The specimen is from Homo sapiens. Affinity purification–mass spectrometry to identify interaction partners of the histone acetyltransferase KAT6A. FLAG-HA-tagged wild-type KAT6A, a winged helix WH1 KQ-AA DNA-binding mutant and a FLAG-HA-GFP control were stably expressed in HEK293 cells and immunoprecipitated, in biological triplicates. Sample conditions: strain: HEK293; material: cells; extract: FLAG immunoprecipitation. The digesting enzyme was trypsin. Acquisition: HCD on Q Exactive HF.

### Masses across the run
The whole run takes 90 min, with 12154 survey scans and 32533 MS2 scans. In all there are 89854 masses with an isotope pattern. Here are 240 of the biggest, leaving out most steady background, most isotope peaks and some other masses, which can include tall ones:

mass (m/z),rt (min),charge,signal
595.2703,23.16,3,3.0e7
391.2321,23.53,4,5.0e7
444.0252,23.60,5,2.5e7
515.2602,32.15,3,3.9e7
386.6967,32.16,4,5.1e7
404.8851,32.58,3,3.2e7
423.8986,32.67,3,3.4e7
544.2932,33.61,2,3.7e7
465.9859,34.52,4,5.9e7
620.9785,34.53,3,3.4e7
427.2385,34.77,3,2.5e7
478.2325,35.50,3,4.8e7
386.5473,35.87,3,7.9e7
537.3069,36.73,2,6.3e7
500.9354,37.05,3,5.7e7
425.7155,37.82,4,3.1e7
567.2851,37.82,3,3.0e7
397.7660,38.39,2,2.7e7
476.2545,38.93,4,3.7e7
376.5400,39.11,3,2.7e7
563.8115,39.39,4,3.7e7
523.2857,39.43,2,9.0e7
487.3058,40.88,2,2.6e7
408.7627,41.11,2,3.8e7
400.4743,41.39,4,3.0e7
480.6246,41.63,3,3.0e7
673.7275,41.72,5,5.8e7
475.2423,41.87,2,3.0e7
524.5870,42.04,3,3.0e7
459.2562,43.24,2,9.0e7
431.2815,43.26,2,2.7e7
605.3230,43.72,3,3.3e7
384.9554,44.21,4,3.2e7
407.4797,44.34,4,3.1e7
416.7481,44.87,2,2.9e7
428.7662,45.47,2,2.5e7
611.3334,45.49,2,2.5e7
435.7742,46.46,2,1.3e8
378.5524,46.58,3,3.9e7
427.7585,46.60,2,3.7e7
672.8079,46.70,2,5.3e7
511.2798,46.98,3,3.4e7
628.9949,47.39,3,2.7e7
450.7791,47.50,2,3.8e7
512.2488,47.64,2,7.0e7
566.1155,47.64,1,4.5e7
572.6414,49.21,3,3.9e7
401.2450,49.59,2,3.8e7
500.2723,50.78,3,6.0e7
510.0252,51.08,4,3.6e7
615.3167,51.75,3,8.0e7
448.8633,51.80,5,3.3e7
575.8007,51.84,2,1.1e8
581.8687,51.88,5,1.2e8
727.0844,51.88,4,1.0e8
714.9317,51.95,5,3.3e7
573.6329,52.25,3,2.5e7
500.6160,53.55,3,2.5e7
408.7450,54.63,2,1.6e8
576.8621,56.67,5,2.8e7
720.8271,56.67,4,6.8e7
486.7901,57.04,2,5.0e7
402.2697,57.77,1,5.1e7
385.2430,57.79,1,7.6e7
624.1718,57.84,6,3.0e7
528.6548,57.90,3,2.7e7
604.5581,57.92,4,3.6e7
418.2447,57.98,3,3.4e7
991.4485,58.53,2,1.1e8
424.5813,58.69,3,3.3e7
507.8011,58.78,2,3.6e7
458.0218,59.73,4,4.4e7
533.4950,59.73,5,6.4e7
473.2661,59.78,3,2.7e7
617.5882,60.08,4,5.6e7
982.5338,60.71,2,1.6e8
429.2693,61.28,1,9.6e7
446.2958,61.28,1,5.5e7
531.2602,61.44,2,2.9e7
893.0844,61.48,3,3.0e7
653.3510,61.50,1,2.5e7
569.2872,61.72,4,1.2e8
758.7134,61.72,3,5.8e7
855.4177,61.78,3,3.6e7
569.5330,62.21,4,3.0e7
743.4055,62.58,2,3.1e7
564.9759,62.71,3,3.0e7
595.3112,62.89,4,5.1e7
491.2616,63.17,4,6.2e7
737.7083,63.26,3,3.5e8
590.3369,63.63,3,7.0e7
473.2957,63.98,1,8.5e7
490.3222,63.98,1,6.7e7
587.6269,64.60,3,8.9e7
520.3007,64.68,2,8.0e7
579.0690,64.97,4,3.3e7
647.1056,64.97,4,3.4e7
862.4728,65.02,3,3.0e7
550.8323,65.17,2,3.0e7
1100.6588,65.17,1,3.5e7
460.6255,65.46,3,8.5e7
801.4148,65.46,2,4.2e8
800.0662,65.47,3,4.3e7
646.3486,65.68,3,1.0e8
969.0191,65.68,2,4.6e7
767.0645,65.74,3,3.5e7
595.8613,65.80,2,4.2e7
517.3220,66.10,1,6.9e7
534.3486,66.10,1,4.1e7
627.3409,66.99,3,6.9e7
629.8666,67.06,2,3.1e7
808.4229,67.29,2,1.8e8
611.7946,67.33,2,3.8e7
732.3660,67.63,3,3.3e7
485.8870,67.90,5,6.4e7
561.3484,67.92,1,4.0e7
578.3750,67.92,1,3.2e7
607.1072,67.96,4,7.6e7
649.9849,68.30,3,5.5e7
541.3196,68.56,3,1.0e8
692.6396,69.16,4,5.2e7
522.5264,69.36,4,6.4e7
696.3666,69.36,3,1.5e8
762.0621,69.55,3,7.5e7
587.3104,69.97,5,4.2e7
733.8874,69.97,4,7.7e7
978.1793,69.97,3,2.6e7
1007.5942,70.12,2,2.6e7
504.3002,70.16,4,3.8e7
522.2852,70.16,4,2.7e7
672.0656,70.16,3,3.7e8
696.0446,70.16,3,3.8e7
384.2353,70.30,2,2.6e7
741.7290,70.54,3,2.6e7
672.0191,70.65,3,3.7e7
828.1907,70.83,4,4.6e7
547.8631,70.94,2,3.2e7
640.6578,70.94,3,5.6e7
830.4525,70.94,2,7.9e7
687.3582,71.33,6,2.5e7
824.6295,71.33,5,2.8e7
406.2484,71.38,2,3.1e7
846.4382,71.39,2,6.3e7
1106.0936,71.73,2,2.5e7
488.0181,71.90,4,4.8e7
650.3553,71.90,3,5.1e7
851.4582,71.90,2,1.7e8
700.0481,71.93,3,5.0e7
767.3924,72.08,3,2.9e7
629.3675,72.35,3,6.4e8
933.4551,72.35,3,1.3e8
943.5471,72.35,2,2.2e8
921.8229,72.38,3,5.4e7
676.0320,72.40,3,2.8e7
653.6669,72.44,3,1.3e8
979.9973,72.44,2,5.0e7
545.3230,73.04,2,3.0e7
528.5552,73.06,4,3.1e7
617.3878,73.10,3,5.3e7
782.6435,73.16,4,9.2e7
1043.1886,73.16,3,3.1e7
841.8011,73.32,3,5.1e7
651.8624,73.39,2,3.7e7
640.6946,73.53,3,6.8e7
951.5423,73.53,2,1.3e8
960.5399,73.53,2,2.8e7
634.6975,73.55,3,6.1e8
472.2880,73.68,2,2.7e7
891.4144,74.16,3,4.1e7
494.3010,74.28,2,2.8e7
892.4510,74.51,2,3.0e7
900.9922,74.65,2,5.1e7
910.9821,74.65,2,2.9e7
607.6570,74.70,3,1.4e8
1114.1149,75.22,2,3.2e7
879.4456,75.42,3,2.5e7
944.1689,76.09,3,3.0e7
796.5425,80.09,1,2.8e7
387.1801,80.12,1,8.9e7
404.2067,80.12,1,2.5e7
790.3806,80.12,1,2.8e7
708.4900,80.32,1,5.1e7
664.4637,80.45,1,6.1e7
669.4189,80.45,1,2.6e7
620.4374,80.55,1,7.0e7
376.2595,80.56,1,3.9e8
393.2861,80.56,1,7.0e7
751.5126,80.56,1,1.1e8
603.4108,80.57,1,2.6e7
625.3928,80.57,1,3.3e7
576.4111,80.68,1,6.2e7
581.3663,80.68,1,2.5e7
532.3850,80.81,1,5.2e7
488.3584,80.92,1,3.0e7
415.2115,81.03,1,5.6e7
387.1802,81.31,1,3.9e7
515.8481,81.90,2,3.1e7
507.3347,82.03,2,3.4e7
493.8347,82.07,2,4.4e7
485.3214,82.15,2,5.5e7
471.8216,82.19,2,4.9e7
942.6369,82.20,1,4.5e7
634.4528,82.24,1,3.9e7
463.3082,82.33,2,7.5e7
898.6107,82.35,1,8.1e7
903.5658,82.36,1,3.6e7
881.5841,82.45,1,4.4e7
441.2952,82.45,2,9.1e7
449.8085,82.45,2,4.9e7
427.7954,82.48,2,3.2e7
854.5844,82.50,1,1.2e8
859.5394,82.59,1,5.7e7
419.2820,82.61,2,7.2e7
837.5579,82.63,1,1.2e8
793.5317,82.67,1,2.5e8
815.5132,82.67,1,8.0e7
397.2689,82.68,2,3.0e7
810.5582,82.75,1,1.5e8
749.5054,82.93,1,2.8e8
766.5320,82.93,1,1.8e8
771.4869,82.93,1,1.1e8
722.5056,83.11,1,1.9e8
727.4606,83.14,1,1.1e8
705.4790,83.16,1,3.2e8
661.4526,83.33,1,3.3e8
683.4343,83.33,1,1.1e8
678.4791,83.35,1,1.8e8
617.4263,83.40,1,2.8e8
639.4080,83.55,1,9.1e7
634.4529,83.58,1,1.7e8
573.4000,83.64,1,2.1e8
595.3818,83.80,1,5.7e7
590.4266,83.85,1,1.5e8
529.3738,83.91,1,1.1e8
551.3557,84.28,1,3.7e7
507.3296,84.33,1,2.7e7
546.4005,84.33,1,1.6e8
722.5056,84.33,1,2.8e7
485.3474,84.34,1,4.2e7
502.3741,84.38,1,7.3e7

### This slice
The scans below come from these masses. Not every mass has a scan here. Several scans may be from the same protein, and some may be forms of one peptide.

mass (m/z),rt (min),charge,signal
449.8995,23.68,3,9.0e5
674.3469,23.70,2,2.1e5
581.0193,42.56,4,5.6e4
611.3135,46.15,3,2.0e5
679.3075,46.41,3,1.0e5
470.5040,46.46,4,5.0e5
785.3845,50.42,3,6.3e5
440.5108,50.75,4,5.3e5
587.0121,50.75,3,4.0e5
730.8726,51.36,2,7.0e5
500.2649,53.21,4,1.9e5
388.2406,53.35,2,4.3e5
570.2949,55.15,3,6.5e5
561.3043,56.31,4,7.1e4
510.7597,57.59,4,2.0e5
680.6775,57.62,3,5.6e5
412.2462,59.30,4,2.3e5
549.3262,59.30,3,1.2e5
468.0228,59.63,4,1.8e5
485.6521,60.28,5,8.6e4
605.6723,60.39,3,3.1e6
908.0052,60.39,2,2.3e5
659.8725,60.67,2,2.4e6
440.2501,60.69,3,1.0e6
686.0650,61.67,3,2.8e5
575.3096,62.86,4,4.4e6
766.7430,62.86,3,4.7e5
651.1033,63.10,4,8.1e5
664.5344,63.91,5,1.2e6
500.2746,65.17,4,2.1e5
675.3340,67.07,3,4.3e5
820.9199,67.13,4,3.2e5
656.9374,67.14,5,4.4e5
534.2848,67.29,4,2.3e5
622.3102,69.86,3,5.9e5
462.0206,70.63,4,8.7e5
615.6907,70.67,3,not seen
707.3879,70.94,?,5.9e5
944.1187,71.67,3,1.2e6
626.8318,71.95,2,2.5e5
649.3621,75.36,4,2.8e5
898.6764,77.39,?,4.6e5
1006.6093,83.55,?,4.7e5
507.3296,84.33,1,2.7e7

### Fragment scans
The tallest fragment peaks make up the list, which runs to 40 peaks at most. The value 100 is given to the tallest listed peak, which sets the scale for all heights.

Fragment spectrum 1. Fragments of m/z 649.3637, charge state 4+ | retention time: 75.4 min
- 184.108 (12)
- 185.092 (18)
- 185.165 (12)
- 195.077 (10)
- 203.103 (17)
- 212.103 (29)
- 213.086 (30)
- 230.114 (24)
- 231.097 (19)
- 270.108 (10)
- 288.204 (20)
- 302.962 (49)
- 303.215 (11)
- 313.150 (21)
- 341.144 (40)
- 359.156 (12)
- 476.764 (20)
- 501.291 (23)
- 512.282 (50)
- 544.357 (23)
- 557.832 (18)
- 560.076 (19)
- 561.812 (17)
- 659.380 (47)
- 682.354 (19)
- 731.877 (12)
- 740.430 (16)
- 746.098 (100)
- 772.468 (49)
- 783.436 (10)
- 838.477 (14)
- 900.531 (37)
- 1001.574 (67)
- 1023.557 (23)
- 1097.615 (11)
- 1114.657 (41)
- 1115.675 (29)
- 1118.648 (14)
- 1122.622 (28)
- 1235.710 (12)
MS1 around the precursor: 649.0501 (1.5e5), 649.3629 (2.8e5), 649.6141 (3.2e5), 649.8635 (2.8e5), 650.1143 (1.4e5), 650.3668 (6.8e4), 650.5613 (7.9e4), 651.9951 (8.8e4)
Assignments: 303.215 is y2 +KR; 544.357 is y4 +QI; 659.380 is y5 +D; 772.468 is y6 +I; 900.531 is y7 +Q; 1001.574 is y8 +T; 501.291 is y8^2; 1114.657 is y9 +L; 557.832 is y9^2; 1118.648 is y20^2; 746.098 is y20^3; 230.114 is b3 +AGT; 359.156 is b4 +E; 740.430 is y13-H2O^2; 212.103 is b3-H2O; 341.144 is b4-H2O; 682.354 is b14-H2O^2; 185.092 is internal PS; 203.103 is internal TE-CO; 213.086 is internal TE-H2O; 231.097 is internal TE
Call: AGTEPSDAIRVVNAVLTQIDQIKR (high, 90%)
From: Pachytene checkpoint protein 2 homolog (TRIP13, Q15645)

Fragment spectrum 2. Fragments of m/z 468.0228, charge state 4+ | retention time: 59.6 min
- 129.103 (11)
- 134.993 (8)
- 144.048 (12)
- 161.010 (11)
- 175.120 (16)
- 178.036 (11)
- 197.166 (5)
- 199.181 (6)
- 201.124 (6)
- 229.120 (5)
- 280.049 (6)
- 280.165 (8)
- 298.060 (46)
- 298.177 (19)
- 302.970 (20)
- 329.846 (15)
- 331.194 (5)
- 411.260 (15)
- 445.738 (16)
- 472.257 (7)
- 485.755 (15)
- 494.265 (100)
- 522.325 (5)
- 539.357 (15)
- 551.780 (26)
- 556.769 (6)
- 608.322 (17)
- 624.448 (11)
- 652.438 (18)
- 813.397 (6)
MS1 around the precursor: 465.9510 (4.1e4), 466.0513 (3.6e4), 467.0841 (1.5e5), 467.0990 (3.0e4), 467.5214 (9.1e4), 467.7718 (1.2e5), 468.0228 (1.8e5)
Assignments: 175.120 is y1 +R; 445.738 is y7^2; 494.265 is y8^2 +P; 329.846 is y8^3; 551.780 is y9^2 +D; 608.322 is y10^2 +L; 539.357 is b5; 652.438 is b6 +L; 485.755 is y8-NH3^2; 522.325 is b5-NH3; 624.448 is a6; 201.124 is internal SL; 229.120 is internal LD; 280.165 is internal LPS-H2O; 298.177 is internal LPS; 411.260 is internal LPSL
Call: KLPSLLLDPTEETVRR with an M+2 precursor (high, 90%)
From: Transcription factor E2F6 (E2F6, O75461)

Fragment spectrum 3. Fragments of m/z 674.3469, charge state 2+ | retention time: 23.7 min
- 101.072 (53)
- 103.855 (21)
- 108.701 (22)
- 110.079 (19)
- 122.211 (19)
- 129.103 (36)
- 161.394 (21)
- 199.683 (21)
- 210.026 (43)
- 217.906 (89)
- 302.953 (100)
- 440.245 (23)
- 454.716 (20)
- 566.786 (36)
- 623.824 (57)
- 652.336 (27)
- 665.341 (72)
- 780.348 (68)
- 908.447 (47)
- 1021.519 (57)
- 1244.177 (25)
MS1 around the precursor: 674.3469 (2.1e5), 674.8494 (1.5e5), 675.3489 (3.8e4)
Assignments: 780.348 is y7; 908.447 is y8 +K; 1021.519 is y9 +L; 623.824 is y11^2 +PQ; 440.245 is b4; 566.786 is y10-NH3^2; 665.341 is precursor-H2O^2; 101.072 is Imm-Q
Call: TPQLKDSSQTSR (high, 90%)
From: La-related protein 1 (LARP1, Q6PKG0)

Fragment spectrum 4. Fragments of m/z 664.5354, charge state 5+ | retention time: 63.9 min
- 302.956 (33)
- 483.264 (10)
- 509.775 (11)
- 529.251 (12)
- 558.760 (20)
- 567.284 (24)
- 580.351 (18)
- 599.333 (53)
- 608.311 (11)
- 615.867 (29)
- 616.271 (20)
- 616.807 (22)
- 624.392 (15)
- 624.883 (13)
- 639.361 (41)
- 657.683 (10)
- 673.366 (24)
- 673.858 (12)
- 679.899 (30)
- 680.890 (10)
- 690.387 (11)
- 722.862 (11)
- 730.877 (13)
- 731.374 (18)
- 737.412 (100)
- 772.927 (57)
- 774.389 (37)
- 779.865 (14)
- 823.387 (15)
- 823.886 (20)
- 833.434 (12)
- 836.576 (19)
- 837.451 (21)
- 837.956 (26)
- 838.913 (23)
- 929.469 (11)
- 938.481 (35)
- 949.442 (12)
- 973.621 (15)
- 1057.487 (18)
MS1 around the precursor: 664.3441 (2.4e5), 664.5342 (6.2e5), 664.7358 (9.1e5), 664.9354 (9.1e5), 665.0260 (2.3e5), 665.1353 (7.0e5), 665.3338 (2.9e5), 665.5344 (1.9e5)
Assignments: 599.333 is y5; 558.760 is y9^2; 616.271 is y10^2 +D; 779.865 is y13^2 +DLV; 823.387 is y14^2 +S; 836.576 is b8; 973.621 is b9 +H; 580.351 is b11^2 +GE; 615.867 is b12^2 +A; 679.899 is b13^2 +Q; 737.412 is b14^2 +D; 772.927 is b15^2 +A; 837.451 is b16^2 +E; 938.481 is b18^2 +SD; 509.775 is y9-H3PO4^2; 567.284 is y10-H3PO4^2; 673.366 is y12-H3PO4^2; 730.877 is y13-H3PO4^2; 774.389 is y14-H3PO4^2; 838.913 is y15-H3PO4^2; 929.469 is b18-H2O^2; 731.374 is y13-H3PO4^2 iso1; 823.886 is y14^2 iso1; 837.956 is b16^2 iso1
Call: LRLGIAVIHGEAQDAESDLVDGRHS(ph)PPMVR (low, 55%); something else (low, 45%)
From: Phosphoribosyl pyrophosphate synthase-associated protein 2 (PRPSAP2, O60256), if the peptide is right

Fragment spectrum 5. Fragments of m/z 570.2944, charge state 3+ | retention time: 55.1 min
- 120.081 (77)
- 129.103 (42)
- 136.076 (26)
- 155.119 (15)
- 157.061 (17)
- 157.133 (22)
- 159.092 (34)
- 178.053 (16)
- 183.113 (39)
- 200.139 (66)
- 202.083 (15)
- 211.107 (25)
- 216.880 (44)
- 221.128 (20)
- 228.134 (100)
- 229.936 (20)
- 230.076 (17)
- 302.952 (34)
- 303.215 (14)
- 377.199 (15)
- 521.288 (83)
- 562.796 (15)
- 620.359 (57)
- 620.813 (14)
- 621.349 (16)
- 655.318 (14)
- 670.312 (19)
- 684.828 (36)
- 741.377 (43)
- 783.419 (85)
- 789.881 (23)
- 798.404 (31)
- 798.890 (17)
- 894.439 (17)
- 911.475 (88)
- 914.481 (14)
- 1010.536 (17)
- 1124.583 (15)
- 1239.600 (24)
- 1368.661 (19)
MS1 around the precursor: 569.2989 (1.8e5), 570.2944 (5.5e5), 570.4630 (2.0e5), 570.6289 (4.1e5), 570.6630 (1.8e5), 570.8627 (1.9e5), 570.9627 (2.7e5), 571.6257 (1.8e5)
Assignments: 303.215 is y2 +RK; 521.288 is y4 +SM; 620.359 is y5 +V; 783.419 is y6 +Y; 911.475 is y7 +Q; 1010.536 is y8 +V; 1124.583 is y9 +N; 562.796 is y9^2; 1239.600 is y10 +D; 1368.661 is y11 +E; 684.828 is y11^2; 741.377 is y12^2 +L; 228.134 is b2 +IN; 798.404 is b7; 129.103 is y1-H2O; 894.439 is y7-NH3; 789.881 is y13-NH3^2; 211.107 is b2-NH3; 200.139 is a2; 202.083 is internal DN-CO; 230.076 is internal DN; 136.076 is Imm-Y
Call: INLEDNVQYVSMRK (very high, 99%)
From: Transcription factor E2F6 (E2F6, O75461)

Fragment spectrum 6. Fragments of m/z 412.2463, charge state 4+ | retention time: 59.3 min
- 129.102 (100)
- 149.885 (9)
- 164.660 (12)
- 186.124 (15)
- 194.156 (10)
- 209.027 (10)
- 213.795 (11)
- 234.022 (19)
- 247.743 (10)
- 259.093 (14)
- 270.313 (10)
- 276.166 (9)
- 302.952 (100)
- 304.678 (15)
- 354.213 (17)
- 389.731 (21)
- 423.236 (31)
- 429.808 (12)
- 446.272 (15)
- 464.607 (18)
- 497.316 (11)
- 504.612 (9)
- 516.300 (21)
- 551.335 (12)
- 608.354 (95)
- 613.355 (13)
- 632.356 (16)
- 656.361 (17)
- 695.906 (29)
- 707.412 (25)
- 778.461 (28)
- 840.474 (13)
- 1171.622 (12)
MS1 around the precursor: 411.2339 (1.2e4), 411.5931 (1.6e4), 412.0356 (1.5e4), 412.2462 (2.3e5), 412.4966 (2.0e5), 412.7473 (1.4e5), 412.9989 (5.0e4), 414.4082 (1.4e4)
Assignments: 276.166 is y2 +TR; 423.236 is y3 +F; 551.335 is y4 +K; 608.354 is y5 +G; 304.678 is y5^2; 707.412 is y6 +V; 354.213 is y6^2; 778.461 is y7 +A; 389.731 is y7^2; 446.272 is y8^2 +L; 695.906 is y12^2; 516.300 is y14^3 +GV; 129.102 is a2; 186.124 is internal GK; 259.093 is internal EE
Call: VGVKEELLAVGKFTR (very high, 99%)
From: Proliferation marker protein Ki-67 (MKI67, P46013)

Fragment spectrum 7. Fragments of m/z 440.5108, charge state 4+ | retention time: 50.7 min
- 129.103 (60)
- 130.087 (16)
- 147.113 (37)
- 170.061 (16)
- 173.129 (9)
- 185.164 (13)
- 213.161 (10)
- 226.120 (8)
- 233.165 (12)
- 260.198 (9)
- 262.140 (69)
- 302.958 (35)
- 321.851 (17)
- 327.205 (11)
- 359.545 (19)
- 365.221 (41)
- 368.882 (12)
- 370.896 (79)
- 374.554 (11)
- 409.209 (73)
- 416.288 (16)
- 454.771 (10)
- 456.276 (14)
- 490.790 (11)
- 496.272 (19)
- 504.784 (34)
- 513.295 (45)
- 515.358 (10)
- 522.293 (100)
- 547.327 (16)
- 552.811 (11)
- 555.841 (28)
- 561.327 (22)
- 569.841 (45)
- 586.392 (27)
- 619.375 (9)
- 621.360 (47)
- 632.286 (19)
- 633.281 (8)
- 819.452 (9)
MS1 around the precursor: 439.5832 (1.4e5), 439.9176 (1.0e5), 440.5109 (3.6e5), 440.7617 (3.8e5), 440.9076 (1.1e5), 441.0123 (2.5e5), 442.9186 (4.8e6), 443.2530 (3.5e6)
Assignments: 147.113 is y1 +K; 262.140 is y2 +D; 409.209 is y3 +F; 522.293 is y4 +L; 621.360 is y5 +V; 456.276 is b8^2; 513.295 is b9^2 +N; 569.841 is b10^2 +L; 619.375 is b11^2 +V; 129.103 is y1-H2O; 130.087 is y1-NH3; 504.784 is b9-NH3^2; 561.327 is b10-NH3^2; 185.164 is internal LV-CO; 213.161 is internal LV; 327.205 is internal NLV
Call: GKVRDKLNNLVLFDK (very high, 99%)
From: Small ribosomal subunit protein eS25 (RPS25, P62851)
Likely co-fragmented peptide: DMRQTVAVGVIK/3 at m/z 439.58, with 260.198 is y2; 416.288 is y4; 515.358 is y5; 586.392 is y6; 632.286 is b5

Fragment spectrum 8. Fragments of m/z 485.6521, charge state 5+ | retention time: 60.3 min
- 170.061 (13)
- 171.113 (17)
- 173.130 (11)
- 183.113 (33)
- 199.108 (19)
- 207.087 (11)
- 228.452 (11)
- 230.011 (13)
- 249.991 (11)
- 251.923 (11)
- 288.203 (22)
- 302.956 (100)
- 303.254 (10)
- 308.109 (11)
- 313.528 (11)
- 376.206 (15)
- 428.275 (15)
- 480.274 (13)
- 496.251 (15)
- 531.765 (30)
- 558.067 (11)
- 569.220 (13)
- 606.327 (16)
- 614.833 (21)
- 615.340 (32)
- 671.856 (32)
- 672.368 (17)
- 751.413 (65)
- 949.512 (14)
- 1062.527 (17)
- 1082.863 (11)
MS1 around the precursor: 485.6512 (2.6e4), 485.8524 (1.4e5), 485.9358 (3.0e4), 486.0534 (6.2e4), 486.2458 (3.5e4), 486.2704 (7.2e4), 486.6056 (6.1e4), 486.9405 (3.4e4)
Assignments: 751.413 is y7; 376.206 is y7^2; 949.512 is y9 +PT; 672.368 is b7; 496.251 is b10^2 +FGD; 1062.527 is b11 +A; 531.765 is b11^2
Call: KGSKVGDFGDAINWPTPGEIAHK (low, 60%); something else (low, 40%)
From: La-related protein 1 (LARP1, Q6PKG0), if the peptide is right

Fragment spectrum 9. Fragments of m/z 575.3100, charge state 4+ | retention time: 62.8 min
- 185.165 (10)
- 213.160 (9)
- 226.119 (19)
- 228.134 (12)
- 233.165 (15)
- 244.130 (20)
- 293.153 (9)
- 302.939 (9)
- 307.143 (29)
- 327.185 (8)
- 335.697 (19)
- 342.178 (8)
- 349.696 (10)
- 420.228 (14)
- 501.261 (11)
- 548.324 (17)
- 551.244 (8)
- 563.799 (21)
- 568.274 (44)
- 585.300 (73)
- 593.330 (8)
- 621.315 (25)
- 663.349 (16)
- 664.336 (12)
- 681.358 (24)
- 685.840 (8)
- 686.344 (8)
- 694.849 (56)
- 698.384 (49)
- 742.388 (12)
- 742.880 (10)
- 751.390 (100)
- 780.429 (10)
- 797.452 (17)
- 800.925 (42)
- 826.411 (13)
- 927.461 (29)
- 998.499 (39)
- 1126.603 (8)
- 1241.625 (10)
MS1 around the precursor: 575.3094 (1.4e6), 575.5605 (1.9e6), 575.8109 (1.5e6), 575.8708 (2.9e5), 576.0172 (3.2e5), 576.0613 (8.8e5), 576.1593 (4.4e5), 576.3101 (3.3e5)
Assignments: 307.143 is y2 +C(cam)K; 420.228 is y3 +L; 548.324 is y4 +K; 663.349 is y5 +D; 826.411 is y6 +Y; 927.461 is y7 +T; 998.499 is y8 +A; 1126.603 is y9 +K; 563.799 is y9^2; 1241.625 is y10 +D; 621.315 is y10^2; 694.849 is y11^2 +F; 751.390 is y12^2 +L; 501.261 is y12^3; 800.925 is y13^2 +V; 244.130 is b2 +DK; 585.300 is b5 +LNN; 293.153 is b5^2; 698.384 is b6 +L; 349.696 is b6^2; 797.452 is b7 +V; 685.840 is y11-H2O^2; 742.388 is y12-H2O^2; 742.880 is y12-NH3^2; 226.119 is b2-H2O; 568.274 is b5-NH3; 681.358 is b6-NH3; 780.429 is b7-NH3; 185.165 is internal LV-CO; 213.160 is internal LV; 228.134 is internal LN; 342.178 is internal LNN; 686.344 is y11-H2O^2 iso1
Call: DKLNNLVLFDKATYDKLC(cam)K (very high, 99%)
From: Small ribosomal subunit protein eS25 (RPS25, P62851)

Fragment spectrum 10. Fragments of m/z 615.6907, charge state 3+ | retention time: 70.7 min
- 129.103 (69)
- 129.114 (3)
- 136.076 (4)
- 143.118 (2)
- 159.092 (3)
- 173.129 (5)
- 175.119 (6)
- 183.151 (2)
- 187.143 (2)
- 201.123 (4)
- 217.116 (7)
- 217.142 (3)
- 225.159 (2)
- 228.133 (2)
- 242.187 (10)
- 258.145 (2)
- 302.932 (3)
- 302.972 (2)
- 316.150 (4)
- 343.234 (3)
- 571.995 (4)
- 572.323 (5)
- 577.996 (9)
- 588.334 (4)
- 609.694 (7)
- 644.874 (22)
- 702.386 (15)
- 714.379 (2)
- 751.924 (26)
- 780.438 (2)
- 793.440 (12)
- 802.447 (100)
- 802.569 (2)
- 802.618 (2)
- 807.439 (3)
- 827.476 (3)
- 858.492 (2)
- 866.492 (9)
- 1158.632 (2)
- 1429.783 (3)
Assignments: 175.119 is y1 +R; 588.334 is y10^2; 644.874 is y11^2 +I; 702.386 is y12^2 +D; 751.924 is y13^2 +V; 802.447 is y14^2 +T; 866.492 is y15^2 +K; 577.996 is y15^3; 242.187 is b2 +IK; 343.234 is b3 +T; 827.476 is y7-NH3; 1158.632 is y10-NH3; 793.440 is y14-H2O^2; 225.159 is b2-NH3; 609.694 is precursor-H2O^3; 173.129 is internal TV-CO; 201.123 is internal TV; 316.150 is internal TVD; 129.114 is Imm-R
Call: IKTVDISMILSEAIRR (high, 90%)
From: Phosphoribosyl pyrophosphate synthase-associated protein 2 (PRPSAP2, O60256)

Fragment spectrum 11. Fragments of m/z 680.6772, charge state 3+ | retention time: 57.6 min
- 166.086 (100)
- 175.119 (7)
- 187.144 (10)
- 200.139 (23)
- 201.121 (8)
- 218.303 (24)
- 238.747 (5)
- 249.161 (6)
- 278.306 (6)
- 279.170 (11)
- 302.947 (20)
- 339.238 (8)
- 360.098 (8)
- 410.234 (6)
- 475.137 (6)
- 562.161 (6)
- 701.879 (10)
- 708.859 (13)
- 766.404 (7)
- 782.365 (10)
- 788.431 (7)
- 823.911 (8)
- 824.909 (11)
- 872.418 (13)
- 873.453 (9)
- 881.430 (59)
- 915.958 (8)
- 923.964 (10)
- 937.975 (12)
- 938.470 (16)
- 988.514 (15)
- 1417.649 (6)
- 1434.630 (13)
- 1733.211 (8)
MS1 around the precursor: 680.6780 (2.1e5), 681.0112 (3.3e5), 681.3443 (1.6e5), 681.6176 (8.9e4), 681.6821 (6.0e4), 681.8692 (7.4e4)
Assignments: 166.086 is y1 +F; 279.170 is y2 +L; 200.139 is b2 +AK; 701.879 is b12^2; 766.404 is b13^2 +E; 823.911 is b14^2 +D; 881.430 is b15^2 +D; 937.975 is b16^2 +L; 872.418 is b15-H2O^2; 339.238 is internal KPI; 938.470 is b16^2 iso1
Call: AKKPIKYLEESDEDDLF (high, 90%)
From: DNA topoisomerase 2-alpha (TOP2A, P11388)

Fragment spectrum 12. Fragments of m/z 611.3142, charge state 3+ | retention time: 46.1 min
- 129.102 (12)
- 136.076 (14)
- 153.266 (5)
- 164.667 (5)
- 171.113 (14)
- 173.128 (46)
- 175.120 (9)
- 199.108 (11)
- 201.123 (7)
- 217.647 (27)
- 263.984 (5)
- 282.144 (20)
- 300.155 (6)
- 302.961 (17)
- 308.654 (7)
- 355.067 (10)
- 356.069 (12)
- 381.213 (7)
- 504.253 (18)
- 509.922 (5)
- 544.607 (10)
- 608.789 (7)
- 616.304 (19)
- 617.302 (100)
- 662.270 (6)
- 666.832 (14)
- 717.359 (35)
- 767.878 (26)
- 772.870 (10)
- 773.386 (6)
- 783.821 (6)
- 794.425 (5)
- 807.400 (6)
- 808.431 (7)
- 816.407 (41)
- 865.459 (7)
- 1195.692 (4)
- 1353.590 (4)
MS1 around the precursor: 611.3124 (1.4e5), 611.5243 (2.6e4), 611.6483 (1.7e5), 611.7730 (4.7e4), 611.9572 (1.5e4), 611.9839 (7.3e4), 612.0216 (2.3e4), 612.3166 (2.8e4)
Assignments: 175.120 is y1 +R; 504.253 is y8^2; 617.302 is y10^2 +PE; 666.832 is y11^2 +V; 717.359 is y12^2 +T; 767.878 is y13^2 +T; 816.407 is y14^2 +P; 544.607 is y14^3; 201.123 is b2 +SL; 608.789 is y10-NH3^2; 807.400 is y14-H2O^2; 381.213 is b4-H2O; 173.128 is a2; 171.113 is internal PT-CO; 199.108 is internal PT; 282.144 is internal PTT-H2O; 300.155 is internal PTT; 136.076 is Imm-Y
Call: SLPTTVPESPNYRNTR (high, 90%)
From: La-related protein 1 (LARP1, Q6PKG0)

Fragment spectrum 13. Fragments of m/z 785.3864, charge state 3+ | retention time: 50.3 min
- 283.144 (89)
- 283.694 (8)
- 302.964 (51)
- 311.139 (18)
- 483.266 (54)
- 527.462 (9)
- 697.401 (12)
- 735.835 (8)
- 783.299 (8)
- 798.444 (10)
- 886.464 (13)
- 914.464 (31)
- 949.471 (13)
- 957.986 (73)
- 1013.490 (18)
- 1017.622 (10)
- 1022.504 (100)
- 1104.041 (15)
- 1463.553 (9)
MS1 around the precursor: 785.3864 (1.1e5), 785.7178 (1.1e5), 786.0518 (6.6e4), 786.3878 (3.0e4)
Assignments: 483.266 is y5; 697.401 is y7 +TL; 798.444 is y8 +T; 914.464 is y18^2; 957.986 is y19^2 +S; 1022.504 is y20^2 +E; 1104.041 is y21^2 +Y; 311.139 is b2 +FY; 1013.490 is b19^2; 949.471 is y19-NH3^2; 283.144 is a2
Call: FYESGSSLRAENQSTTLPGPGR (high, 90%)
From: Highly divergent homeobox (HDX, Q7Z353)

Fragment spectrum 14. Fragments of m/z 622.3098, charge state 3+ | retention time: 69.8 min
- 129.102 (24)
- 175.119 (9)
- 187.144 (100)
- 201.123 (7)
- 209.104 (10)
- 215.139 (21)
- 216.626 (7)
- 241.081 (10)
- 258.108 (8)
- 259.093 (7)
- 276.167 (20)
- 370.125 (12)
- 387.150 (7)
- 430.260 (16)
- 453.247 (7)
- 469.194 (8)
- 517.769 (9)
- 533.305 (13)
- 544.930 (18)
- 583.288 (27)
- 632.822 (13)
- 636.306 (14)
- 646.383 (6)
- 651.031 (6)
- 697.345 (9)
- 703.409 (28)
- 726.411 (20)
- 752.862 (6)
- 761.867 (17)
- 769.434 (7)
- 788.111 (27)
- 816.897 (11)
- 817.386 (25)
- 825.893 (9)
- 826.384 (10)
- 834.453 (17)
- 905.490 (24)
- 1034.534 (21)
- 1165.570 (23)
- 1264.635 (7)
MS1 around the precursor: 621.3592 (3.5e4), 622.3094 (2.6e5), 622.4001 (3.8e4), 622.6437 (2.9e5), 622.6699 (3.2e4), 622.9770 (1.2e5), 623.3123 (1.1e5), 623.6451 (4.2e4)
Assignments: 175.119 is y1 +R; 276.167 is y2 +T; 533.305 is y4 +KE; 646.383 is y5 +I; 703.409 is y6 +G; 834.453 is y7 +M; 905.490 is y8 +A; 453.247 is y8^2; 1034.534 is y9 +E; 517.769 is y9^2; 1165.570 is y10 +M; 583.288 is y10^2; 1264.635 is y11 +V; 632.822 is y11^2; 697.345 is y12^2 +E; 761.867 is y13^2 +E; 825.893 is y14^2 +Q; 215.139 is b2 +TL; 752.862 is y13-H2O^2; 816.897 is y14-H2O^2; 817.386 is y14-NH3^2; 187.144 is a2; 241.081 is internal EE-H2O; 258.108 is internal QE; 259.093 is internal EE; 387.150 is internal QEE
Call: TLQEEVMEAMGIKETR (very high, 99%)
From: Large ribosomal subunit protein uL24m (MRPL24, Q96A35)

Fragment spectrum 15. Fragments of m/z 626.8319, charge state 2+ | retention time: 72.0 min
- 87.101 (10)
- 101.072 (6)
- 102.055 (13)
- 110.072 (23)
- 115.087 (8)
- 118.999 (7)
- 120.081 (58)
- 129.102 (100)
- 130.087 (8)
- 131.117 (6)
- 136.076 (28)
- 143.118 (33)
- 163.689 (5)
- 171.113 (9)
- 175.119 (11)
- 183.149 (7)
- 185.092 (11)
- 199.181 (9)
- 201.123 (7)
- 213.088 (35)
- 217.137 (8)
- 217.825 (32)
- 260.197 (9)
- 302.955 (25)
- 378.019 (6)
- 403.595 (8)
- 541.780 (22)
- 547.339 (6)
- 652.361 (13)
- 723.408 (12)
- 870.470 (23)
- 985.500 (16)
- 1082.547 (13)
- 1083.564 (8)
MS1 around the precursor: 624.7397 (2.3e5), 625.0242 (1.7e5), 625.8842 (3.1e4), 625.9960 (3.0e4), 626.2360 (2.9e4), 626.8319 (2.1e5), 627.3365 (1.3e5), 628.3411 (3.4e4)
Assignments: 260.197 is y2 +KL; 652.361 is y6; 723.408 is y7 +A; 870.470 is y8 +F; 985.500 is y9 +D; 1082.547 is y10 +P; 541.780 is y10^2; 171.113 is b2 +GL; 143.118 is a2; 120.081 is Imm-F
Call: GLPDFASFSAKL (very high, 99%)
From: Peroxisomal 2,4-dienoyl-CoA reductase [(3E)-enoyl-CoA-producing] (DECR2, Q9NUI1)

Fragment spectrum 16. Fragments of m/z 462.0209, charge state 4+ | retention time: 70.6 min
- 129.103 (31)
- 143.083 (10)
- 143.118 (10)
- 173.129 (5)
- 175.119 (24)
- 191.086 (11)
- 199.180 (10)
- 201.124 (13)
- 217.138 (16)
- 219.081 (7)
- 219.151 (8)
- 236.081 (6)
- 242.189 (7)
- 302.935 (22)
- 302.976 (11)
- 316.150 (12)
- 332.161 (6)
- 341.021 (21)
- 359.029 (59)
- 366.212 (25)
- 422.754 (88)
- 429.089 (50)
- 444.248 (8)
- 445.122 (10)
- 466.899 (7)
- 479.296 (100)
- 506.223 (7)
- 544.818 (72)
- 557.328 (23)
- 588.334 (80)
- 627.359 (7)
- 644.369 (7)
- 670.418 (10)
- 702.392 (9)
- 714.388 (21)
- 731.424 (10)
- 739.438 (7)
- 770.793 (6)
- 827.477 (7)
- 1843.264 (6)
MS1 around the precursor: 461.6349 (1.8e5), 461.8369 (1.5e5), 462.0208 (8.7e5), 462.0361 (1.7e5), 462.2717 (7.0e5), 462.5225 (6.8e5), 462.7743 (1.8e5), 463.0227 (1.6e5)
Same neutral mass as scan 10, in a different charge state and at about the same time. Shared peaks include that scan's b2, y1, y10^2 and y12^2.
Assignments: 175.119 is y1 +R; 731.424 is y6; 366.212 is y6^2; 422.754 is y7^2 +L; 479.296 is y8^2 +I; 544.818 is y9^2 +M; 588.334 is y10^2 +S; 702.392 is y12^2 +DI; 242.189 is b2 +IK; 557.328 is b5 +TVD; 670.418 is b6 +I; 627.359 is y5-NH3; 714.388 is y6-NH3; 827.477 is y7-NH3; 739.438 is b7-H2O; 173.129 is internal TV-CO; 191.086 is internal SM-CO; 201.124 is internal TV; 219.081 is internal SM; 316.150 is internal TVD; 444.248 is internal KTVD
Call: IKTVDISMILSEAIRR (very high, 99%)
From: Phosphoribosyl pyrophosphate synthase-associated protein 2 (PRPSAP2, O60256)

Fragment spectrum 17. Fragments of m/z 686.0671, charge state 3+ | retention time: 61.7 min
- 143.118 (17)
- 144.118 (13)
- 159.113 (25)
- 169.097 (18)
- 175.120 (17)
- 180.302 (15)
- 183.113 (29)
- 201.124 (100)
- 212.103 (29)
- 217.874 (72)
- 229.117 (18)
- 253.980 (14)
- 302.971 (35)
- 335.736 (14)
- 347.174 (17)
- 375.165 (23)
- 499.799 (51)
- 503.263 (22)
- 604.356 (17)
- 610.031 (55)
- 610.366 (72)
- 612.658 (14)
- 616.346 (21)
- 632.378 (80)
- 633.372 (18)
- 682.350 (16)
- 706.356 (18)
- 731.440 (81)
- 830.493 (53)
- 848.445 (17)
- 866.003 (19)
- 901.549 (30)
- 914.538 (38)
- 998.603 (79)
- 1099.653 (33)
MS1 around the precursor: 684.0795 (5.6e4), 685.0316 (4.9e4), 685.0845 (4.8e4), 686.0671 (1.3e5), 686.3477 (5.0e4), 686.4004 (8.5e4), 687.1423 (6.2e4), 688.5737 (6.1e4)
Assignments: 632.378 is y5; 731.440 is y6 +V; 830.493 is y7 +V; 901.549 is y8 +A; 998.603 is y9 +P; 499.799 is y9^2; 1099.653 is y10 +T; 866.003 is y15^2; 914.538 is y16^2 +P; 610.031 is y16^3; 229.117 is b2 +EV; 201.124 is a2; 169.097 is internal PA; 212.103 is internal PN; 375.165 is internal PNY; 503.263 is internal PNYK; 616.346 is internal PNYKL; 610.366 is y16^3 iso1
Call: EVPNYKLITPAVVSERLK (high, 90%)
From: Small ribosomal subunit protein eS25 (RPS25, P62851)

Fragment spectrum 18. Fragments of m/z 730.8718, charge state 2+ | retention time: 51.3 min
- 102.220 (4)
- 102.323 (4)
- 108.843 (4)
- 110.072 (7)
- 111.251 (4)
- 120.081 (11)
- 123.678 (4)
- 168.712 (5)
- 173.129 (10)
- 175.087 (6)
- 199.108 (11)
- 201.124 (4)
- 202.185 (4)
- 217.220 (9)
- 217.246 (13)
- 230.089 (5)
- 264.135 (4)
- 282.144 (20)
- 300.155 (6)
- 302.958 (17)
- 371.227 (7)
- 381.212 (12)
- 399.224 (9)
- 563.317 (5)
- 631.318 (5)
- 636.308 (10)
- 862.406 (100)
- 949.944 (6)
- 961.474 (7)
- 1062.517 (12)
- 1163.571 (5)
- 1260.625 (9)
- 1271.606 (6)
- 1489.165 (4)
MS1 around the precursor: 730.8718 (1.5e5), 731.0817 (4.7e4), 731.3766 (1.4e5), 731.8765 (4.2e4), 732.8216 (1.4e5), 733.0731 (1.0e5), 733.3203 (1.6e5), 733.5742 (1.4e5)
Assignments: 636.308 is y5; 862.406 is y7 +PE; 961.474 is y8 +V; 1062.517 is y9 +T; 1163.571 is y10 +T; 1260.625 is y11 +P; 201.124 is b2 +SL; 399.224 is b4 +PT; 381.212 is b4-H2O; 173.129 is a2; 371.227 is a4; 199.108 is internal PT; 282.144 is internal PTT-H2O; 300.155 is internal PTT
Call: SLPTTVPESPNYR (very high, 99%)
From: La-related protein 1 (LARP1, Q6PKG0)

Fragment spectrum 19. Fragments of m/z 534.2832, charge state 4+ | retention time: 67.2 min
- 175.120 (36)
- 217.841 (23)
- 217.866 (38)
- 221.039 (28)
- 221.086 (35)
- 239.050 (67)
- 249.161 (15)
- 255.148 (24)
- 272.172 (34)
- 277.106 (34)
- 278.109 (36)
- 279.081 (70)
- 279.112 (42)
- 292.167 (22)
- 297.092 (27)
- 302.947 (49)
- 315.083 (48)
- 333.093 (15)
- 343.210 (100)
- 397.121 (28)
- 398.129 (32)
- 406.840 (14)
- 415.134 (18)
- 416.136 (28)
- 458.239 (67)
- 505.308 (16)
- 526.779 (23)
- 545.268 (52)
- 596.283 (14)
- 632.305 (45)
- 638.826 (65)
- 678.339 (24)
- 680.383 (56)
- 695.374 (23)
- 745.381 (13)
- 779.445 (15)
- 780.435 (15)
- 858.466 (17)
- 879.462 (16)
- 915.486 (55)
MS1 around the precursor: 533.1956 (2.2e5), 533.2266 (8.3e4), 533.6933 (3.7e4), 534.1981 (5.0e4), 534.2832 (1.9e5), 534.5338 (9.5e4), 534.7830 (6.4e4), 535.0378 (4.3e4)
Assignments: 175.120 is y1 +R; 272.172 is y2 +P; 343.210 is y3 +A; 458.239 is y4 +D; 545.268 is y5 +S; 632.305 is y6 +S; 745.381 is y7 +L; 858.466 is y8 +L; 915.486 is y9 +G; 526.779 is y10^2 +H; 678.339 is y13^2 +MAT; 680.383 is b6; 779.445 is b7 +V; 638.826 is b12^2; 695.374 is b13^2 +L; 255.148 is y2-NH3; 292.167 is internal YK
Call: GAYKIFVMATHGLLSSDAPR (very high, 99%)
From: Phosphoribosyl pyrophosphate synthase-associated protein 2 (PRPSAP2, O60256)

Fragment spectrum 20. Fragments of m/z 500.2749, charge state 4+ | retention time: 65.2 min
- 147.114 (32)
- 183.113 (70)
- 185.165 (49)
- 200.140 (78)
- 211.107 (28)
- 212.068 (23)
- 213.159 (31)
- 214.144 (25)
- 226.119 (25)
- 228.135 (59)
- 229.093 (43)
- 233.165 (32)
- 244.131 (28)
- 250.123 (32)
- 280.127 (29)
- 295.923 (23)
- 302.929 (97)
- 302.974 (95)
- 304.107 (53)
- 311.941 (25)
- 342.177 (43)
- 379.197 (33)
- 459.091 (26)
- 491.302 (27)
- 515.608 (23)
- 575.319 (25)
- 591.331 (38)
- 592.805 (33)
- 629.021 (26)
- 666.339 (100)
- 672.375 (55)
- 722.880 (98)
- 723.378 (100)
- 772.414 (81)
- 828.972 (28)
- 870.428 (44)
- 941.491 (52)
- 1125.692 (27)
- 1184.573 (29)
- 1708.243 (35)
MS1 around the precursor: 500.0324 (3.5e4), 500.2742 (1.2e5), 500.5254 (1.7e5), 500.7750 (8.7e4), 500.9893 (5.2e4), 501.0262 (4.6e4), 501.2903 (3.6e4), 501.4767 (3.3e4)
Assignments: 147.114 is y1 +K; 250.123 is y2 +C; 491.302 is y4 +KL; 592.805 is y10^2; 666.339 is y11^2 +F; 722.880 is y12^2 +L; 772.414 is y13^2 +V; 228.135 is b2 +LN; 342.177 is b3 +N; 211.107 is b2-NH3; 200.140 is a2; 723.378 is y12^2 iso1
Call: LNNLVLFDKATYDKLCK (very high, 99%)
From: Small ribosomal subunit protein eS25 (RPS25, P62851)

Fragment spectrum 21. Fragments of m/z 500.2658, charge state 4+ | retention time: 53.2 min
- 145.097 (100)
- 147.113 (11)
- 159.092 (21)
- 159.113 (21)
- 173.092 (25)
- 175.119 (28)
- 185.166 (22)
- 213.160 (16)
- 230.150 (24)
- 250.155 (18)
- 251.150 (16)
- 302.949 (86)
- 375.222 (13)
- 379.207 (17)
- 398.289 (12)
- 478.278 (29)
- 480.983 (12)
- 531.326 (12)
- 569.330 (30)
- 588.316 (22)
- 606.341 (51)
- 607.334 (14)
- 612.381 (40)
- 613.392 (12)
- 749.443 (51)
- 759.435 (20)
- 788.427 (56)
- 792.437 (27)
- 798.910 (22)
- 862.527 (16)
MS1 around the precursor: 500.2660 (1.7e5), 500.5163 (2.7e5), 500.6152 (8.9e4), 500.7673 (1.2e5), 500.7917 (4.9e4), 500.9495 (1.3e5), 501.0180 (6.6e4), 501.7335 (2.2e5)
Assignments: 175.119 is y1 +R; 250.155 is y4^2 +PVQ; 612.381 is y5 +I; 749.443 is y6 +H; 375.222 is y6^2; 862.527 is y7 +L; 569.330 is y9^2 +FQ; 173.092 is b2 +TA; 798.910 is b14^2; 145.097 is a2; 230.150 is internal TK; 251.150 is internal LH
Call: TATKNDTEFQLHIPVQR (very high, 99%)
From: Highly divergent homeobox (HDX, Q7Z353)
Likely co-fragmented peptide: PSKGPLQSVQVFGR/3 at m/z 500.62, with 379.207 is y3; 478.278 is y4; 606.341 is y5; 792.437 is y7

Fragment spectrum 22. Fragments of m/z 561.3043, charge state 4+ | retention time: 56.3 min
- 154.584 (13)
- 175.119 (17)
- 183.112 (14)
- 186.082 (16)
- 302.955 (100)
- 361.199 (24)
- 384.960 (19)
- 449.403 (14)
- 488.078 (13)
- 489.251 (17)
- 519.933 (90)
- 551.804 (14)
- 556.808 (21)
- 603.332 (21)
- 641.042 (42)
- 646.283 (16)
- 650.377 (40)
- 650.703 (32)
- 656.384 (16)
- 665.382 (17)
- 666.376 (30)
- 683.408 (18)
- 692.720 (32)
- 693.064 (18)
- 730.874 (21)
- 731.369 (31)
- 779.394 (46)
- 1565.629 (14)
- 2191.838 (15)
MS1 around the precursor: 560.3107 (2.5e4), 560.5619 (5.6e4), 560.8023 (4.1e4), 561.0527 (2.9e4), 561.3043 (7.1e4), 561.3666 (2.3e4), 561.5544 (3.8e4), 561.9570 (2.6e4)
Assignments: 175.119 is y1 +R; 361.199 is y2 +W; 603.332 is y4 +IE; 730.874 is y11^2; 779.394 is y12^2 +P; 519.933 is y12^3; 683.408 is b6; 666.376 is b6-NH3
Call: QVKLVDPMDRKPTEIEWR with an M+2 precursor (high, 90%)
From: Large ribosomal subunit protein uL24m (MRPL24, Q96A35)

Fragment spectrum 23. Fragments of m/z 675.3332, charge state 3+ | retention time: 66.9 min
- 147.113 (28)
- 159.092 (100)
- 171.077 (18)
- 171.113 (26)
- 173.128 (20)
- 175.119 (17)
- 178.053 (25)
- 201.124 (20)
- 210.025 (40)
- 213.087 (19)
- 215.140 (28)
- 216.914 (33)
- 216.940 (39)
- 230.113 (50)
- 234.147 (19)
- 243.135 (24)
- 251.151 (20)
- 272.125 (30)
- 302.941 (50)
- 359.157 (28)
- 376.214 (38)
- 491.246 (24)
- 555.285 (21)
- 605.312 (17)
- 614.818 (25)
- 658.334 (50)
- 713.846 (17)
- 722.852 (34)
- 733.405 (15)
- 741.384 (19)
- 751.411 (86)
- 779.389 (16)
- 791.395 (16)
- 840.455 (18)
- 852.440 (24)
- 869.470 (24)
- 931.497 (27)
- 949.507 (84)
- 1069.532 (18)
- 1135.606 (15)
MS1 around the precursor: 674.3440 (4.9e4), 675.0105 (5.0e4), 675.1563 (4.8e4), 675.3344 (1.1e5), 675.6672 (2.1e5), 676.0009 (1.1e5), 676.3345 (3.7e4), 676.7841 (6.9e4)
Assignments: 147.113 is y1 +K; 751.411 is y7; 376.214 is y7^2; 852.440 is y8 +T; 949.507 is y9 +P; 1135.606 is y10 +W; 272.125 is b3 +VGD; 733.405 is y7-H2O; 931.497 is y9-H2O; 159.092 is Imm-W
Call: VGDFGDAINWPTPGEIAHK (high, 90%)
From: La-related protein 1 (LARP1, Q6PKG0)

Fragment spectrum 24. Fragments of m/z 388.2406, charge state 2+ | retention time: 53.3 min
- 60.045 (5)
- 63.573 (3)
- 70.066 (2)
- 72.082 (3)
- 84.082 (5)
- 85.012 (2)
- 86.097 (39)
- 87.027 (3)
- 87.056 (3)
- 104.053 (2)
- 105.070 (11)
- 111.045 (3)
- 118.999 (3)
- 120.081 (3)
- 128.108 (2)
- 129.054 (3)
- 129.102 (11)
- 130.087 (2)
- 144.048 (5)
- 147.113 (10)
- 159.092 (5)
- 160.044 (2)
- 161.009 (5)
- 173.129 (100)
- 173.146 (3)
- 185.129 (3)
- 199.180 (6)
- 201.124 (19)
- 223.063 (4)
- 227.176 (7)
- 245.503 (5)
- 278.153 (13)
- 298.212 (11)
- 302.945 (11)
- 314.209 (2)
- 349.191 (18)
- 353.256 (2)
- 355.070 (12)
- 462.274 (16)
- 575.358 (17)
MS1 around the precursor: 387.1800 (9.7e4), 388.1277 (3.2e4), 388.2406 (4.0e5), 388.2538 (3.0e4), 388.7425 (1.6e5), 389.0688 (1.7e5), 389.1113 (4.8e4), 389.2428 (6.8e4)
Assignments: 147.113 is y1 +K; 278.153 is y2 +M; 349.191 is y3 +A; 462.274 is y4 +L; 575.358 is y5 +I; 201.124 is b2 +SL; 314.209 is b3 +I; 129.102 is y1-H2O; 130.087 is y1-NH3; 60.045 is a1; 173.129 is a2; 185.129 is internal LA; 199.180 is internal LI-CO; 227.176 is internal LI; 298.212 is internal ILA; 84.082 is Imm-K-NH3; 86.097 is Imm-L/I; 104.053 is Imm-M
Call: SLILAMK (very high, 99%)
From: Highly divergent homeobox (HDX, Q7Z353)

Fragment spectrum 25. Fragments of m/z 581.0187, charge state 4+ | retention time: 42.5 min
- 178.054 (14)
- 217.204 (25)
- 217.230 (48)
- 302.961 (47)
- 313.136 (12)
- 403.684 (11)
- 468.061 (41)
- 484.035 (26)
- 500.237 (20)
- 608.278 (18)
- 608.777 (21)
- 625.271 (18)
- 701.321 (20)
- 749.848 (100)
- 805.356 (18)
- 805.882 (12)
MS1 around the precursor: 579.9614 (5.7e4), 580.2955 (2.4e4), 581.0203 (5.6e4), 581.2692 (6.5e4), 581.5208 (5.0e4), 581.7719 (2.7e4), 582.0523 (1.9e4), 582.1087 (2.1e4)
Assignments: 608.278 is y9^2; 701.321 is y11^2 +SV; 749.848 is y12^2 +P; 500.237 is y12^3; 625.271 is b5; 313.136 is b5^2; 805.356 is b7-H2O; 608.777 is y9^2 iso1
Call: ERDHSPTPSVFNSDEERYR (low, 60%); something else (low, 40%)
From: Pre-mRNA 3'-end-processing factor FIP1 (FIP1L1, Q6UN15), if the peptide is right

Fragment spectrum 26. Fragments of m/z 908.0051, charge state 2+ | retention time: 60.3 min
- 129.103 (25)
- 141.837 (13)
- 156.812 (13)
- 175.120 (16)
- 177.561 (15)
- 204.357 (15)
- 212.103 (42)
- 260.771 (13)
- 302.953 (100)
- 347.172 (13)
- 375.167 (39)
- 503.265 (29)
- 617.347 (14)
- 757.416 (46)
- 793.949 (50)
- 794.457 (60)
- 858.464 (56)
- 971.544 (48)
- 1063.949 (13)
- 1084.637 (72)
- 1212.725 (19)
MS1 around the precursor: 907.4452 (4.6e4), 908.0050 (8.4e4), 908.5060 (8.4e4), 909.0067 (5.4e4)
Relative to scan 17, the neutral mass is about 241.18 Da lighter. Moved by the same mass, divided by the ion's charge: scan 17's y9 to 757.416 (y7 here), y10 to 858.464 (y8 here), y16^2 to 793.949 (y14^2 here).
Assignments: 175.120 is y1 +R; 757.416 is y7; 858.464 is y8 +T; 971.544 is y9 +I; 1084.637 is y10 +L; 1212.725 is y11 +K; 793.949 is y14^2 +PNY; 212.103 is internal PN; 375.167 is internal PNY; 794.457 is y14^2 iso1
Call: EVPNYKLITPAVVSER (high, 90%)
From: Small ribosomal subunit protein eS25 (RPS25, P62851)

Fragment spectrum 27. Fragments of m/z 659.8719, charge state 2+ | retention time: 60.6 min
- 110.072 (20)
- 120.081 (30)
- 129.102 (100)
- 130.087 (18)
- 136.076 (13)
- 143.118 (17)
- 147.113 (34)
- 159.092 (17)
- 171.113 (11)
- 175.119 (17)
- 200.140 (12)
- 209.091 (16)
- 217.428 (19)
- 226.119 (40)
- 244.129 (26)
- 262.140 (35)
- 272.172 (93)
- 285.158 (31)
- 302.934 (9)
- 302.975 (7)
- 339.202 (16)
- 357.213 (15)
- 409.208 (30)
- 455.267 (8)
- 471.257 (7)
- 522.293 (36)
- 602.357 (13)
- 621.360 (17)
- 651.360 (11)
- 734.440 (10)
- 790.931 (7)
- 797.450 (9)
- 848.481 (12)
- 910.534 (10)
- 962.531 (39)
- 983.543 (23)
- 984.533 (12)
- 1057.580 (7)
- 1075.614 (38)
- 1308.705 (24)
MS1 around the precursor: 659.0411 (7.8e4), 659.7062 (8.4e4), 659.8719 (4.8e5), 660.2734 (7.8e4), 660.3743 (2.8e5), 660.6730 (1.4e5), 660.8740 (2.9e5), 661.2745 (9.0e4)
Compared with scan 7, the neutral mass is about 440.28 Da lighter. Recurring here: that scan's y1, y2, y3, y4 and y5.
Assignments: 147.113 is y1 +K; 262.140 is y2 +D; 409.208 is y3 +F; 522.293 is y4 +L; 621.360 is y5 +V; 734.440 is y6 +L; 848.481 is y7 +N; 962.531 is y8 +N; 1075.614 is y9 +L; 602.357 is y10^2 +K; 244.129 is b2 +DK; 357.213 is b3 +L; 471.257 is b4 +N; 797.450 is b7 +NLV; 910.534 is b8 +L; 129.102 is y1-H2O; 130.087 is y1-NH3; 226.119 is b2-H2O; 339.202 is b3-H2O; 651.360 is precursor-NH3^2; 120.081 is Imm-F
Call: DKLNNLVLFDK (very high, 99%)
From: Small ribosomal subunit protein eS25 (RPS25, P62851)

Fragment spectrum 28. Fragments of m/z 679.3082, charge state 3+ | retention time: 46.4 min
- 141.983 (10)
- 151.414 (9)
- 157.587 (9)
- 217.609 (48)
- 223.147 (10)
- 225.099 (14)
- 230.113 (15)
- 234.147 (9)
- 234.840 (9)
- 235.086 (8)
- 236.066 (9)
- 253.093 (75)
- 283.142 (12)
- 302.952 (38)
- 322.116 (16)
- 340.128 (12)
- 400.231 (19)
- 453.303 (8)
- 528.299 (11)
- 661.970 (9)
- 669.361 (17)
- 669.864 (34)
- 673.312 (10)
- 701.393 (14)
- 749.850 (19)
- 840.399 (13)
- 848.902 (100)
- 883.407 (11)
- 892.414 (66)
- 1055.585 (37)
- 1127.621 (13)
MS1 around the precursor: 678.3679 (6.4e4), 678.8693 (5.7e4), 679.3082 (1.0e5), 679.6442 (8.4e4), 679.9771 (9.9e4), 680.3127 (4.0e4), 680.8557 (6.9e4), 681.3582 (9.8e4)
Assignments: 749.850 is y12^2; 848.902 is y14^2 +PT; 892.414 is y15^2 +S; 253.093 is b2 +DH; 340.128 is b3 +S; 883.407 is y15-H2O^2; 235.086 is b2-H2O; 322.116 is b3-H2O; 225.099 is a2; 673.312 is precursor-H2O^3
Call: DHSPTPSVFNSDEERYR (low, 60%); something else (low, 40%)
From: Pre-mRNA 3'-end-processing factor FIP1 (FIP1L1, Q6UN15), if the peptide is right

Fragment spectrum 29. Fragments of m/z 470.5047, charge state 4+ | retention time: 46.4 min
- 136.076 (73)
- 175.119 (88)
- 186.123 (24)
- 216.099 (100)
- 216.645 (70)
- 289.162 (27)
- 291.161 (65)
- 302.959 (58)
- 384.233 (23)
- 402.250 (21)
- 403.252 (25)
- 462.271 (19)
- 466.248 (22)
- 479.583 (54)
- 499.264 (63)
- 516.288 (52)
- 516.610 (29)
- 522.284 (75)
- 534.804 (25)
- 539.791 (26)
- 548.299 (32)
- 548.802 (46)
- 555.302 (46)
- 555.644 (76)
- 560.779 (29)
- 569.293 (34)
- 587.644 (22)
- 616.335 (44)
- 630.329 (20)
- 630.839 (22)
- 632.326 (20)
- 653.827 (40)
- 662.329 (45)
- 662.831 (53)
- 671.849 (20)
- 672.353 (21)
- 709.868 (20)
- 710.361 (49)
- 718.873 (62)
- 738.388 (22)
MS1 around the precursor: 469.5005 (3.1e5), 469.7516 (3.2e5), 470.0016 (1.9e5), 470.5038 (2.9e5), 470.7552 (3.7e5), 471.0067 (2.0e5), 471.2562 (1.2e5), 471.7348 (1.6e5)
Assignments: 175.119 is y1 +R; 291.161 is y4^2 +SYR; 569.293 is y9^2; 662.329 is y10^2 +W; 718.873 is y11^2 +L; 479.583 is y11^3; 522.284 is y12^3 +K; 555.302 is y13^3 +V; 216.099 is b2 +TN; 560.779 is y9-NH3^2; 653.827 is y10-NH3^2; 709.868 is y11-H2O^2; 710.361 is y11-NH3^2; 466.248 is precursor-NH3^4; 136.076 is Imm-Y; 662.831 is y10^2 iso1
Call: TNVKLWGIDRDSYRR (very high, 99%)
From: cAMP-dependent protein kinase type I-alpha regulatory subunit (PRKAR1A, P10644)

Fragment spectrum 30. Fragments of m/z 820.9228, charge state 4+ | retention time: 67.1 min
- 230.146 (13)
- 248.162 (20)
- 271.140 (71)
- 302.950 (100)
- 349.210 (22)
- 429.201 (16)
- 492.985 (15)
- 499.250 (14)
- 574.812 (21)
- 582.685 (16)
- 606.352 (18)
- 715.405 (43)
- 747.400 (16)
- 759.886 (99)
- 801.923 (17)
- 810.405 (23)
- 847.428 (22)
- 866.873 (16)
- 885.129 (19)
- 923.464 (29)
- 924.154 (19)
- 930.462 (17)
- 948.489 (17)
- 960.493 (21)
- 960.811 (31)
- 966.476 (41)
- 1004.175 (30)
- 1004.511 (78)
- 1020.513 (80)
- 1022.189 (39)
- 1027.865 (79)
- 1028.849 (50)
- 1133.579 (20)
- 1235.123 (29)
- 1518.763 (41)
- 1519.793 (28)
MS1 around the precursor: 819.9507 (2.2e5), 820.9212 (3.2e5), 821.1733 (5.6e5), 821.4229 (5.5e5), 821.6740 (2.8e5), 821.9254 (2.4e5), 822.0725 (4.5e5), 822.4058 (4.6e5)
Assignments: 248.162 is y2 +TK; 349.210 is y3 +T; 606.352 is y5 +EK; 923.464 is y8 +TTD; 1020.513 is y9 +P; 574.812 is y10^2 +K; 1518.763 is y14; 759.886 is y14^2; 810.405 is y15^2 +T; 1004.511 is y18^2 +LFQ; 1235.123 is y22^2; 847.428 is y23^3 +A; 885.129 is y24^3 +L; 966.476 is y26^3 +ED; 1004.175 is y27^3 +L; 1027.865 is y28^3 +A; 271.140 is b3 +AQA; 930.462 is b17^2; 230.146 is y2-H2O; 499.250 is internal PGTDK
Call: AQALEDLAGFKELFQTPGTDKPTTDEKTTK (very high, 99%)
From: Proliferation marker protein Ki-67 (MKI67, P46013)

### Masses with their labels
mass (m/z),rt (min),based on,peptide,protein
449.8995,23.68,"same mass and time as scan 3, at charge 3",TPQLKDSSQTSR,LARP1
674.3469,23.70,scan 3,TPQLKDSSQTSR,LARP1
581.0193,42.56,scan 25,ERDHSPTPSVFNSDEERYR (uncertain),"FIP1L1, if the peptide is right"
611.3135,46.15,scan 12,SLPTTVPESPNYRNTR,LARP1
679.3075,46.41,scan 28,DHSPTPSVFNSDEERYR (uncertain),"FIP1L1, if the peptide is right"
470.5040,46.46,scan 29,TNVKLWGIDRDSYRR,PRKAR1A
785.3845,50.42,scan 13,FYESGSSLRAENQSTTLPGPGR,HDX
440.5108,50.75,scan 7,GKVRDKLNNLVLFDK,RPS25
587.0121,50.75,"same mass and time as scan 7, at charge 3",GKVRDKLNNLVLFDK,RPS25
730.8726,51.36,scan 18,SLPTTVPESPNYR,LARP1
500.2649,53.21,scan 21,TATKNDTEFQLHIPVQR,HDX
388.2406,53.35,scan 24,SLILAMK,HDX
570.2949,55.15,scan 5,INLEDNVQYVSMRK,E2F6
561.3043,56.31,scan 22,QVKLVDPMDRKPTEIEWR with an M+2 precursor,MRPL24
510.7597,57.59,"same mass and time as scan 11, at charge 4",AKKPIKYLEESDEDDLF,TOP2A
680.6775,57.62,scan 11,AKKPIKYLEESDEDDLF,TOP2A
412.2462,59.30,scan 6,VGVKEELLAVGKFTR,MKI67
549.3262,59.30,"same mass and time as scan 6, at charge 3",VGVKEELLAVGKFTR,MKI67
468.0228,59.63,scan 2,KLPSLLLDPTEETVRR with an M+2 precursor,E2F6
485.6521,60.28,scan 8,KGSKVGDFGDAINWPTPGEIAHK (uncertain),"LARP1, if the peptide is right"
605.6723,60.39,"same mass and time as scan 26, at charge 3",EVPNYKLITPAVVSER,RPS25
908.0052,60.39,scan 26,EVPNYKLITPAVVSER,RPS25
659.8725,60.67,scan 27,DKLNNLVLFDK,RPS25
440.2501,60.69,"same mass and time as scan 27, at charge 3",DKLNNLVLFDK,RPS25
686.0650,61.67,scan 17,EVPNYKLITPAVVSERLK,RPS25
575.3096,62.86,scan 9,DKLNNLVLFDKATYDKLC(cam)K,RPS25
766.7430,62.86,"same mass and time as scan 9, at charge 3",DKLNNLVLFDKATYDKLC(cam)K,RPS25
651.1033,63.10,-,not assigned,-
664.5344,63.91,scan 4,LRLGIAVIHGEAQDAESDLVDGRHS(ph)PPMVR (uncertain),"PRPSAP2, if the peptide is right"
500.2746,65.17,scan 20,LNNLVLFDKATYDKLCK,RPS25
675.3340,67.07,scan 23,VGDFGDAINWPTPGEIAHK,LARP1
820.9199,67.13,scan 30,AQALEDLAGFKELFQTPGTDKPTTDEKTTK,MKI67
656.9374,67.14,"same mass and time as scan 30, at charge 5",AQALEDLAGFKELFQTPGTDKPTTDEKTTK,MKI67
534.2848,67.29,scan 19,GAYKIFVMATHGLLSSDAPR,PRPSAP2
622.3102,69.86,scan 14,TLQEEVMEAMGIKETR,MRPL24
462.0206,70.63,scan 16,IKTVDISMILSEAIRR,PRPSAP2
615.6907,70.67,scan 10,IKTVDISMILSEAIRR,PRPSAP2
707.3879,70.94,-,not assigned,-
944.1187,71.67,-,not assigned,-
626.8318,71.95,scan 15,GLPDFASFSAKL,DECR2
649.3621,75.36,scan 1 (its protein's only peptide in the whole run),AGTEPSDAIRVVNAVLTQIDQIKR,TRIP13 (rests on one peptide)
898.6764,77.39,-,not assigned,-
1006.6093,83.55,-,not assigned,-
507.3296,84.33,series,"probably an ethoxylated polymer, one of a series with steps of C2H4O",-

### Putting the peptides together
- Scans 2 and 5: 2 peptides of Transcription factor E2F6 (E2F6, O75461). These scans cover residues 9-24 and 42-55 of its 281 residues.
- Scans 3, 12, 18 and 23: 4 peptides of La-related protein 1 (LARP1, Q6PKG0). These scans cover residues 167-185, 766-781 and 788-799 of its 1096 residues. Scan 8 may belong here too.
- Scans 6 and 30: 2 peptides of Proliferation marker protein Ki-67 (MKI67, P46013). These scans cover residues 1032-1046 and 2310-2339 of its 3256 residues.
- Scans 7, 9, 17, 20, 26 and 27: 6 peptides of Small ribosomal subunit protein eS25 (RPS25, P62851). These scans cover residues 38-78 of its 125 residues.
- Scans 10, 16 and 19: 2 peptides of Phosphoribosyl pyrophosphate synthase-associated protein 2 (PRPSAP2, O60256). These scans cover residues 289-308 and 336-351 of its 369 residues. Scan 4 may belong here too.
- Scans 13, 21 and 24: 3 peptides of Highly divergent homeobox (HDX, Q7Z353). These scans cover residues 141-157, 326-347 and 635-641 of its 690 residues.
- Scans 14 and 22: 2 peptides of Large ribosomal subunit protein uL24m (MRPL24, Q96A35). These scans cover residues 119-136 and 193-208 of its 216 residues.